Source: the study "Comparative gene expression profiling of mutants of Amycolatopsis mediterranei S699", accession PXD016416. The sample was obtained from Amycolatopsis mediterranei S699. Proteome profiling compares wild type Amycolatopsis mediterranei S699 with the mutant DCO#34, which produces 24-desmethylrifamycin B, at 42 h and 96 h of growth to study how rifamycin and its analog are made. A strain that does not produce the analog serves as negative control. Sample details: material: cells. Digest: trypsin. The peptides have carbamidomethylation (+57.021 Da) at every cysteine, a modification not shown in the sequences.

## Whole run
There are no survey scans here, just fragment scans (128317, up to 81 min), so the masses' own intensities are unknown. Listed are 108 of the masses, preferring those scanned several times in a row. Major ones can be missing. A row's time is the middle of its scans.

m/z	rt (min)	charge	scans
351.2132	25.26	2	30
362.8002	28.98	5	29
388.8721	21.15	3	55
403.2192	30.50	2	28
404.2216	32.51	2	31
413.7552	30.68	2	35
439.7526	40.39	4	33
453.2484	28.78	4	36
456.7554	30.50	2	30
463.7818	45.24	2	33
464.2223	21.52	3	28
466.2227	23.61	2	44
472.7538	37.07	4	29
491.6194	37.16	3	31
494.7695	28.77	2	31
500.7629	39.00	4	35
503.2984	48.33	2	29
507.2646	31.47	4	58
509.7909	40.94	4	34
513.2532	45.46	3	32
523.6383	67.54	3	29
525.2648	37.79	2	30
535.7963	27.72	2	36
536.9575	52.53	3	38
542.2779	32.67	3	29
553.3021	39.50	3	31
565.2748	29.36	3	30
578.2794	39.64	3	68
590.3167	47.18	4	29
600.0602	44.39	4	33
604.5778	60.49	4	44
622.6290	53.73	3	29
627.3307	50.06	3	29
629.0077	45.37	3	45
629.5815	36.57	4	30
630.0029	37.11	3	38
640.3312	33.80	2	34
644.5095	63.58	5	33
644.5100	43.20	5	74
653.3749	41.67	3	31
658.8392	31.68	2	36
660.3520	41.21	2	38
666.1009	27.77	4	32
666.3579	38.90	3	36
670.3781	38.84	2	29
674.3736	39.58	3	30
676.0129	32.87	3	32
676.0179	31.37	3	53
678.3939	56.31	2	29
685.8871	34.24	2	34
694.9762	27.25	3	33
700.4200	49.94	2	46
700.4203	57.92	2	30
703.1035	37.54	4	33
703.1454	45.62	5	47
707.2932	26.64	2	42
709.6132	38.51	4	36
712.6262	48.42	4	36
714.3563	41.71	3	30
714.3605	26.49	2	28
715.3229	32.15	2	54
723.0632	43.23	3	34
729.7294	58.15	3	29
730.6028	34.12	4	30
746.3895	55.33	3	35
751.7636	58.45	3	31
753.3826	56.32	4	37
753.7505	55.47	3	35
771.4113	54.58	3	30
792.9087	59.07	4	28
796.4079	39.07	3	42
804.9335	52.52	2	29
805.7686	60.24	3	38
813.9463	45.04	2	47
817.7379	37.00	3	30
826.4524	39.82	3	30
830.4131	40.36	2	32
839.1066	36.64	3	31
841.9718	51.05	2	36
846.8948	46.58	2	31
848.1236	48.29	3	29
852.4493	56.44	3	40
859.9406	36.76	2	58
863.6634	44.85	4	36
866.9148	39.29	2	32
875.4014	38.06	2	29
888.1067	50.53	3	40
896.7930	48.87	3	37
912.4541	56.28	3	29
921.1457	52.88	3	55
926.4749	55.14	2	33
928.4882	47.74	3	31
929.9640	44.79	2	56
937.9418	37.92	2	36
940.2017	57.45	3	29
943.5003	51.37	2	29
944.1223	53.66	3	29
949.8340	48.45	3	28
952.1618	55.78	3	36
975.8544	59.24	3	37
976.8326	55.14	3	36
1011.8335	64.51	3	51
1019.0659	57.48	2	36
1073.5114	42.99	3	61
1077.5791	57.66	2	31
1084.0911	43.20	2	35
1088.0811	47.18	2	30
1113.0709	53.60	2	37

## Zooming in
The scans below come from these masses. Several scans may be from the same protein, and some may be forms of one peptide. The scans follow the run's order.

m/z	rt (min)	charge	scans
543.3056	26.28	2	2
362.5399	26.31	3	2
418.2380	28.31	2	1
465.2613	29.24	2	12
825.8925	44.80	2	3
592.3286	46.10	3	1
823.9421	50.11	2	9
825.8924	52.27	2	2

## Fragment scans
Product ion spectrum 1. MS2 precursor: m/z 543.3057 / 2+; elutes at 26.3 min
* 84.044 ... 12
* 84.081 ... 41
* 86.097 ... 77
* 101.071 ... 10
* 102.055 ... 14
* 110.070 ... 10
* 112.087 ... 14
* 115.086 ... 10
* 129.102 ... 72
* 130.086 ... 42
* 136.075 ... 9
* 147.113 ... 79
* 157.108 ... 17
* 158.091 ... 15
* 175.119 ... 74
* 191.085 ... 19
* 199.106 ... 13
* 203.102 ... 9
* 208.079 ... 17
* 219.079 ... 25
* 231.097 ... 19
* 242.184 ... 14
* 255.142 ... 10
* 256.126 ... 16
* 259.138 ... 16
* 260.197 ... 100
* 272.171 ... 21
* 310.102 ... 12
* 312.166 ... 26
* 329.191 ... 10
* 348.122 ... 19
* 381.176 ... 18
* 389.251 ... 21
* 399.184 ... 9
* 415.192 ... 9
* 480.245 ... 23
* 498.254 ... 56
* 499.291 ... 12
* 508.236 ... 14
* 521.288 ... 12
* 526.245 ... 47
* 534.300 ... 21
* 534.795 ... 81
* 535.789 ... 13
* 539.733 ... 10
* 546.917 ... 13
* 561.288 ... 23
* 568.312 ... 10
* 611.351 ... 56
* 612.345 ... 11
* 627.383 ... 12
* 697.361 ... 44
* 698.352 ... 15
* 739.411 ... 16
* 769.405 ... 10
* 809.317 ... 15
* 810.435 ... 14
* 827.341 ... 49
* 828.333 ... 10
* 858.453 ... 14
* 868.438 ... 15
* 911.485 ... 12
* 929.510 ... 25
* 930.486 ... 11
Sequence: RASGPVELTR
Confidence: 0.99
From: Two-component system response regulator (RAM_13340, A0A9R0U812)
Fragment matches: 175.12 is y1 +R, 389.25 is y3 +LT, 858.45 is y8, 929.51 is y9 +A, 568.31 is b6, 697.36 is b7 +E, 810.44 is b8 +L, 911.49 is b9 +T, 157.11 is y1-18, 158.09 is y1-17, 259.14 is y2-17, 534.30 is precursor-18^2, 534.80 is precursor-17^2, 84.04 is immonium E-18, 86.10 is immonium L/I, 102.06 is immonium E, 112.09 is immonium R-17

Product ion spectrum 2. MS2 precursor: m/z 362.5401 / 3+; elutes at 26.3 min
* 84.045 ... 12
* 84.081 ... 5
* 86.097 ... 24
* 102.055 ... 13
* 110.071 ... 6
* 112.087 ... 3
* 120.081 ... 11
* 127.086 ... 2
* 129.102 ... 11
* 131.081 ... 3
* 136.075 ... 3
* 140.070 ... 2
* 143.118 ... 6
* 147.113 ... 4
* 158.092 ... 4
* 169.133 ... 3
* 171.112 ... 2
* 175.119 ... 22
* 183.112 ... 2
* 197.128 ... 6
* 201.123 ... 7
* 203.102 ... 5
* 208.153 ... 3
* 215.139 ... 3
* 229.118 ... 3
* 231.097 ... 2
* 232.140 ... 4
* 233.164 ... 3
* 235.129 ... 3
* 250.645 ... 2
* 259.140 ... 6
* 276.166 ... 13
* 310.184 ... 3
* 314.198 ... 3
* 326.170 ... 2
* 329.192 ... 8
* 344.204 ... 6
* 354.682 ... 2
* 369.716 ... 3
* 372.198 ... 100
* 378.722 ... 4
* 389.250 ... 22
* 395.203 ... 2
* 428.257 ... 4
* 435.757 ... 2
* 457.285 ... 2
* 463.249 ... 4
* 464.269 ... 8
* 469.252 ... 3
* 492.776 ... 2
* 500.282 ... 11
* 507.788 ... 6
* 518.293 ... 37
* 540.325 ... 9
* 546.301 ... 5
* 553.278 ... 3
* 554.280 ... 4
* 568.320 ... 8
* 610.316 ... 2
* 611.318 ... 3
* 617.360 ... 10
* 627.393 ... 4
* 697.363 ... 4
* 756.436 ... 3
The same neutral mass as scan 1, in a different charge state and at about the same time. Recurring here: that scan's b6, b7, y1 and y3.
Sequence: RASGPVELTR
Confidence: 0.99
From: Two-component system response regulator (RAM_13340, A0A9R0U812)
Fragment matches: 175.12 is y1 +R, 276.17 is y2 +T, 389.25 is y3 +L, 518.29 is y4 +E, 617.36 is y5 +V, 158.09 is b3^2 +RAS, 372.20 is b4 +G, 469.25 is b5 +P, 235.13 is b5^2, 568.32 is b6 +V, 697.36 is b7 +E, 259.14 is y2-17, 500.28 is y4-18, 250.65 is y4-18^2, 344.20 is a4, 540.33 is a6, 169.13 is int PV-28, 197.13 is int PV, 201.12 is int VE-28, 215.14 is int LT, 229.12 is int VE, 326.17 is int PVE, 84.05 is immonium E-18, 86.10 is immonium L/I, 102.06 is immonium E, 112.09 is immonium R-17
Further peaks fit a co-eluting peptide: TEVEGLKPGR (3+, m/z 362.54): 231.10 is b2, 232.14 is y2, 329.19 is y3, 457.29 is y4, 627.39 is y6, 756.44 is y7

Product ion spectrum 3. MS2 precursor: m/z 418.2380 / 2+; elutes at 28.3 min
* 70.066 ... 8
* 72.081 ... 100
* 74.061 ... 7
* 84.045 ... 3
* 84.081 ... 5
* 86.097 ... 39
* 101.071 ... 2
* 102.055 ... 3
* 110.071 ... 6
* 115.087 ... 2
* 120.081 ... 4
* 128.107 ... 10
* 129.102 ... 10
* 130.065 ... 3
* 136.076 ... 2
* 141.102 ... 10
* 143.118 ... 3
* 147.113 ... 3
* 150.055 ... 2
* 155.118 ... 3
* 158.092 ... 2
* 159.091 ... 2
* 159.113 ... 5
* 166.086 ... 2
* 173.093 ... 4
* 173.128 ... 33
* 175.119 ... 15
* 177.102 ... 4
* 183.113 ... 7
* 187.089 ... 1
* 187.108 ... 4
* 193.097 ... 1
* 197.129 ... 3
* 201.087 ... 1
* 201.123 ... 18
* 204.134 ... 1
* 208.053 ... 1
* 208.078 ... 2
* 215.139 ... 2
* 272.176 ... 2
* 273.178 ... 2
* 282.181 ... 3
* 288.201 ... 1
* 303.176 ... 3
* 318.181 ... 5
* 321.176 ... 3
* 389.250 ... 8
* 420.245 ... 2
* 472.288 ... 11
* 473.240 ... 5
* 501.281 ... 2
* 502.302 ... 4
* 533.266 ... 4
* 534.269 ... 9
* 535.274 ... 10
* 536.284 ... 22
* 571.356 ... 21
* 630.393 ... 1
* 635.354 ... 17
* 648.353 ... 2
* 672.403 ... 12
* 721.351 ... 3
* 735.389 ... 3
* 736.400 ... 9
Sequence: VTVM(ox)TLR
Confidence: 0.99
From: Two-component system response regulator (RAM_13340, A0A9R0U812)
Fragment matches: 175.12 is y1 +R, 288.20 is y2 +L, 389.25 is y3 +T, 536.28 is y4 +M(ox), 635.35 is y5 +V, 318.18 is y5^2, 736.40 is y6 +T, 201.12 is b2 +VT, 158.09 is y1-17, 472.29 is y4-64, 571.36 is y5-64, 672.40 is y6-64, 183.11 is b2-18, 282.18 is b3-18, 173.13 is a2, 197.13 is int TL-18, 215.14 is int TL, 72.08 is immonium V, 74.06 is immonium T, 86.10 is immonium L/I
Further peaks fit a co-eluting peptide: VSLDVSSK (2+, m/z 417.73): 147.11 is y1, 187.11 is b2, 321.18 is y3, 420.25 is y4, 535.27 is y5, 648.35 is y6, 735.39 is y7

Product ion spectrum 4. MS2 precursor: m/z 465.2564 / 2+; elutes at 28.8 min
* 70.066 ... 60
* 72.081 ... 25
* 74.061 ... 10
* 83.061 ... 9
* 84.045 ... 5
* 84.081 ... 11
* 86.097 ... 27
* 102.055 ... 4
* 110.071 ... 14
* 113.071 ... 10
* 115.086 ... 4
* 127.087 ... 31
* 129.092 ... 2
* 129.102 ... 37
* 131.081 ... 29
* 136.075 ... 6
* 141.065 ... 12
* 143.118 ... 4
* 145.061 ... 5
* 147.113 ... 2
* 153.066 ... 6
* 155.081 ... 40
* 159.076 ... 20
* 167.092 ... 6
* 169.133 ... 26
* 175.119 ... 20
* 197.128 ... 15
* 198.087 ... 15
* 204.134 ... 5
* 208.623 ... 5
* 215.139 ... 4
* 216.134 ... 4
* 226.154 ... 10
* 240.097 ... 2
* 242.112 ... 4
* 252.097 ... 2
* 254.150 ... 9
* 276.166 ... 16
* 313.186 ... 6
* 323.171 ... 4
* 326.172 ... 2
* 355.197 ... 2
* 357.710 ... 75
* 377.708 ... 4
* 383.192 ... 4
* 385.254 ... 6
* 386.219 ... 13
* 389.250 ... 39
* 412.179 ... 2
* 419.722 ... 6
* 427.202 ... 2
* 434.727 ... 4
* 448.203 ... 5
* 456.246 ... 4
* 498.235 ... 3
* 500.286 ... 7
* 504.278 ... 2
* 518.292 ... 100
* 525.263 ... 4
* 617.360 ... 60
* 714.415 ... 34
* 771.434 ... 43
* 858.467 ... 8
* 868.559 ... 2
Relative to scan 1, this peptide measures about 156.10 Da lighter. The peaks in common include scan 1's y1, y3 and y8.
Sequence: ASGPVELTR
Confidence: 0.99
From: Two-component system response regulator (RAM_13340, A0A9R0U812)
Fragment matches: 175.12 is y1 +R, 276.17 is y2 +T, 389.25 is y3 +L, 518.29 is y4 +E, 617.36 is y5 +V, 714.42 is y6 +P, 357.71 is y6^2, 771.43 is y7 +G, 386.22 is y7^2, 858.47 is y8 +S, 159.08 is b2 +AS, 500.29 is y4-18, 377.71 is y7-17^2, 141.07 is b2-18, 198.09 is b3-18, 131.08 is a2, 456.25 is precursor-18^2, 127.09 is int GP-28, 145.06 is int SG, 155.08 is int GP, 169.13 is int PV-28, 197.13 is int PV, 215.14 is int LT, 242.11 is int SGP, 254.15 is int GPV, 326.17 is int PVE, 383.19 is int GPVE, 70.07 is immonium P, 72.08 is immonium V, 74.06 is immonium T, 84.05 is immonium E-18, 86.10 is immonium L/I, 102.06 is immonium E

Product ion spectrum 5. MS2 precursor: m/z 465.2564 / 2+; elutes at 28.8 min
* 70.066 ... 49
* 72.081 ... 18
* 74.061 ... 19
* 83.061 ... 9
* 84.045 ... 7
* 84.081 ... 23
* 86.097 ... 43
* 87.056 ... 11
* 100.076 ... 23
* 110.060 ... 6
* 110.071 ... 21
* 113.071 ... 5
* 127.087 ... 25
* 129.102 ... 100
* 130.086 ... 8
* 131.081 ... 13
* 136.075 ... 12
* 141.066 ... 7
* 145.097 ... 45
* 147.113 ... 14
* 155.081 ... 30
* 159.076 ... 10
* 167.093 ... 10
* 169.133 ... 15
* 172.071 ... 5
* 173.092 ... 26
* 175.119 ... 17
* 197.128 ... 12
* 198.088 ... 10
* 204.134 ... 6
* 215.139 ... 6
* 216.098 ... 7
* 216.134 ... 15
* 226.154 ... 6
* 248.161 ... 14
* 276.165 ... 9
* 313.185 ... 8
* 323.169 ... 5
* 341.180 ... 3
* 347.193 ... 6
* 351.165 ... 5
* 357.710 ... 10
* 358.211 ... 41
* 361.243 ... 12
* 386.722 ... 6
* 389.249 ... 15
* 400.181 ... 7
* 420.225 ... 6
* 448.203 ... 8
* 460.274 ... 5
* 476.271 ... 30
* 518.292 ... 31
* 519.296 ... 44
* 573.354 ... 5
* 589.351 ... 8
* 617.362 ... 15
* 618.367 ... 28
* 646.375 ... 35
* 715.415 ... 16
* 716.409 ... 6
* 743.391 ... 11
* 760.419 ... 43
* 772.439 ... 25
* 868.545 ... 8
The same precursor as scan 4 and at about the same time. Shared peaks include that scan's b2, y1, y2, y3, y4, y5 and y6^2.
Sequence: ASGPVELTR
Confidence: 0.99
From: Two-component system response regulator (RAM_13340, A0A9R0U812)
Fragment matches: 175.12 is y1 +R, 276.17 is y2 +T, 389.25 is y3 +L, 518.29 is y4 +E, 617.36 is y5 +V, 357.71 is y6^2 +P, 159.08 is b2 +AS, 216.10 is b3 +G, 141.07 is b2-18, 198.09 is b3-18, 131.08 is a2, 341.18 is int SGPV, 70.07 is immonium P, 72.08 is immonium V, 74.06 is immonium T, 84.05 is immonium E-18, 86.10 is immonium L/I

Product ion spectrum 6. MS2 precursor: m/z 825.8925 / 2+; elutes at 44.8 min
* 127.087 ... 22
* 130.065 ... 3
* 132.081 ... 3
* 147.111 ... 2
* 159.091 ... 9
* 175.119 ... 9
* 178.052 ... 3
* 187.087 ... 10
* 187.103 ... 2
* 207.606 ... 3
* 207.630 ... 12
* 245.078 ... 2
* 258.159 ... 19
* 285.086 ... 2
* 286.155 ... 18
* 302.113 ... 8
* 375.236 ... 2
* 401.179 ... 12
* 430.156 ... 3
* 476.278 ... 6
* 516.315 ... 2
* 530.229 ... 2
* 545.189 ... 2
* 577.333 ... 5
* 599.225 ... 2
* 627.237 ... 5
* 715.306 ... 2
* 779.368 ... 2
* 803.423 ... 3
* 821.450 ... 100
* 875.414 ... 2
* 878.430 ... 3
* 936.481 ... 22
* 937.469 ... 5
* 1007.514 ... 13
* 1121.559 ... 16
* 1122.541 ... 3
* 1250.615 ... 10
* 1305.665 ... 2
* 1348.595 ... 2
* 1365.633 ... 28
Sequence: VWDENADPFTTTVR
Confidence: 0.99
From: Two-component system response regulator (RAM_13340, A0A9R0U812)
Fragment matches: 175.12 is y1 +R, 375.24 is y3 +TV, 476.28 is y4 +T, 577.33 is y5 +T, 821.45 is y7 +PF, 936.48 is y8 +D, 1007.51 is y9 +A, 1121.56 is y10 +N, 1250.62 is y11 +E, 1365.63 is y12 +D, 286.16 is b2 +VW, 401.18 is b3 +D, 530.23 is b4 +E, 715.31 is b6 +NA, 1348.60 is y12-17, 627.24 is b5-17, 258.16 is a2, 245.08 is int DE, 302.11 is int WD, 430.16 is int DENA, 159.09 is immonium W

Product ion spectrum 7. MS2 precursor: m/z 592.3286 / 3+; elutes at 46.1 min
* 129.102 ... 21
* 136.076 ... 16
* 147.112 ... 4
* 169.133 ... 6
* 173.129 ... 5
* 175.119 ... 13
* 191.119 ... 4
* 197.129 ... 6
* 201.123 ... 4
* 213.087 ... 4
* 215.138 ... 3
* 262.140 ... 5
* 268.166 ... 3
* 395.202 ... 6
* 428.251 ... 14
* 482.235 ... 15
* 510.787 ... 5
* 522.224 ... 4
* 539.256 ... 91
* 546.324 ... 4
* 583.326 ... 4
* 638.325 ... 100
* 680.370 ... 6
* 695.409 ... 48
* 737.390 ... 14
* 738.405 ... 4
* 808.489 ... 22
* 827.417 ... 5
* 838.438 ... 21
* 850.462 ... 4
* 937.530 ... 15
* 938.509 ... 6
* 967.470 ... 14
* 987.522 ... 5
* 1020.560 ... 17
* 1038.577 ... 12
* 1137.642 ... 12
Sequence: KLGEPGIIETVVGSGYR
Confidence: 0.99
From: Two-component system response regulator (RAM_13340, A0A9R0U812)
Fragment matches: 175.12 is y1 +R, 395.20 is y3 +GY, 482.24 is y4 +S, 539.26 is y5 +G, 638.33 is y6 +V, 737.39 is y7 +V, 838.44 is y8 +T, 967.47 is y9 +E, 428.25 is b4, 695.41 is b7 +PGI, 808.49 is b8 +I, 937.53 is b9 +E, 1038.58 is b10 +T, 1137.64 is b11 +V, 522.22 is y5-17, 1020.56 is b10-18, 510.79 is b10-18^2, 173.13 is int TV-28, 201.12 is int TV, 268.17 is int PGI, 136.08 is immonium Y

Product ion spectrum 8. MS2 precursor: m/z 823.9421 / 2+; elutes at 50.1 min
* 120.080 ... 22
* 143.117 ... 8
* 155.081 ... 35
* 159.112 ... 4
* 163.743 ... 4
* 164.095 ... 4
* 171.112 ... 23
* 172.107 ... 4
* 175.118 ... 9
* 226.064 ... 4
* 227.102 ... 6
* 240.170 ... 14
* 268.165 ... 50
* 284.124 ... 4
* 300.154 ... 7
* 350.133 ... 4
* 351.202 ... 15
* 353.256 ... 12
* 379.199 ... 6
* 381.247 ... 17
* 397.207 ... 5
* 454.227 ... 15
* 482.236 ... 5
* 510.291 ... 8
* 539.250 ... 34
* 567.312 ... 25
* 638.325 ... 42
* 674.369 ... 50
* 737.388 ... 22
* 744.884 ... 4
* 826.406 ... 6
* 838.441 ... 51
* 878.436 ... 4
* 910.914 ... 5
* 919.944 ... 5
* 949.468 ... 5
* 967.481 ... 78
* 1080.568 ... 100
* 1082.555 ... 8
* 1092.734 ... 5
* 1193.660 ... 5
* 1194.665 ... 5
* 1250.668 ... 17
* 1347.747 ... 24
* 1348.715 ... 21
Compared with scan 7, this peptide measures about 128.09 Da lighter. Recurring here: scan 7's y1, y4, y5, y6, y7, y8 and y9. Moved by the same mass: that scan's b4 to 300.15 (b3 here), b7 to 567.31 (b6 here).
Sequence: LGEPGIIETVVGSGYR
Confidence: 0.99
From: Two-component system response regulator (RAM_13340, A0A9R0U812)
Fragment matches: 175.12 is y1 +R, 482.24 is y4 +SGY, 539.25 is y5 +G, 638.33 is y6 +V, 737.39 is y7 +V, 838.44 is y8 +T, 967.48 is y9 +E, 1080.57 is y10 +I, 1193.66 is y11 +I, 1250.67 is y12 +G, 674.37 is y13^2 +P, 171.11 is b2 +LG, 300.15 is b3 +E, 397.21 is b4 +P, 454.23 is b5 +G, 567.31 is b6 +I, 949.47 is y9-18, 379.20 is b4-18, 143.12 is a2, 155.08 is int PG, 227.10 is int EP, 268.17 is int PGI, 284.12 is int GEP, 381.25 is int PGII, 510.29 is int PGIIE, 1194.67 is y11 isotope

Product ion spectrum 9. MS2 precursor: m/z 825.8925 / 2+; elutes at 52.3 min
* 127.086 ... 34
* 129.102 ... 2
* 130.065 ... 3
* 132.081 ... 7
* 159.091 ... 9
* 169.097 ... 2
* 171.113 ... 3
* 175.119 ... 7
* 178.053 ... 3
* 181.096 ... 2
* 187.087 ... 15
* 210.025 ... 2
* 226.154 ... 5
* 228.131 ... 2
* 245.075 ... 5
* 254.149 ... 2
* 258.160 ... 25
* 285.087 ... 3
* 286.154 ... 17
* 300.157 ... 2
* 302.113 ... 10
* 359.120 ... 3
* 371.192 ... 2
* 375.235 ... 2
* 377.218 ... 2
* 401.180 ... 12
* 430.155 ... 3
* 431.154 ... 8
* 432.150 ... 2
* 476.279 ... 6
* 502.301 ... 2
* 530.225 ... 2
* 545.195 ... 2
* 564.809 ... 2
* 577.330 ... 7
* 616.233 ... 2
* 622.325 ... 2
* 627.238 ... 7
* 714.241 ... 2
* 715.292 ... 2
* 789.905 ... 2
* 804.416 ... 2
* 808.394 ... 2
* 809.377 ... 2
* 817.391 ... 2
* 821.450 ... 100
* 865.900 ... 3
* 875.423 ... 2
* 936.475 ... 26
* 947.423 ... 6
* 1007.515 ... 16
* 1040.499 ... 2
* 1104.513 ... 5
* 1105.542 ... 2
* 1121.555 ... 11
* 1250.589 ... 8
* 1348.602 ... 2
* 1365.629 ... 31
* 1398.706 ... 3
Same precursor as scan 6, but 7 min later. Shared peaks include that scan's y4, y5, y7, y8, y9, y10, y11 and y12.
Sequence: VWDENADPFTTTVR
Confidence: 0.99
From: Two-component system response regulator (RAM_13340, A0A9R0U812)
Fragment matches: 175.12 is y1 +R, 375.24 is y3 +TV, 476.28 is y4 +T, 577.33 is y5 +T, 821.45 is y7 +PF, 936.48 is y8 +D, 1007.52 is y9 +A, 1121.56 is y10 +N, 1250.59 is y11 +E, 1365.63 is y12 +D, 286.15 is b2 +VW, 401.18 is b3 +D, 530.23 is b4 +E, 804.42 is y7-17, 1104.51 is y10-17, 1348.60 is y12-17, 627.24 is b5-17, 258.16 is a2, 245.08 is int DE, 302.11 is int WD, 359.12 is int DEN, 430.16 is int DENA, 431.15 is int WDE, 545.20 is int WDEN, 159.09 is immonium W

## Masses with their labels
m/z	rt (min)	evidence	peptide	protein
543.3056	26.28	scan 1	RASGPVELTR	Two-component system response regulator (A0A9R0U812)
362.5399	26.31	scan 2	RASGPVELTR	Two-component system response regulator (A0A9R0U812)
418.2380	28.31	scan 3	VTVM(ox)TLR	Two-component system response regulator (A0A9R0U812)
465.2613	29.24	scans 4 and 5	ASGPVELTR	Two-component system response regulator (A0A9R0U812)
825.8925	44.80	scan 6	VWDENADPFTTTVR	Two-component system response regulator (A0A9R0U812)
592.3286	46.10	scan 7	KLGEPGIIETVVGSGYR	Two-component system response regulator (A0A9R0U812)
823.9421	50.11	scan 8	LGEPGIIETVVGSGYR	Two-component system response regulator (A0A9R0U812)
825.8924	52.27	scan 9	VWDENADPFTTTVR	Two-component system response regulator (A0A9R0U812)

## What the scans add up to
- Scans 1, 2, 3, 4, 5, 6, 7, 8 and 9: 6 peptides of Two-component system response regulator (RAM_13340, A0A9R0U812). These scans cover residues 140-149, 175-195 and 197-213 of its 222 residues.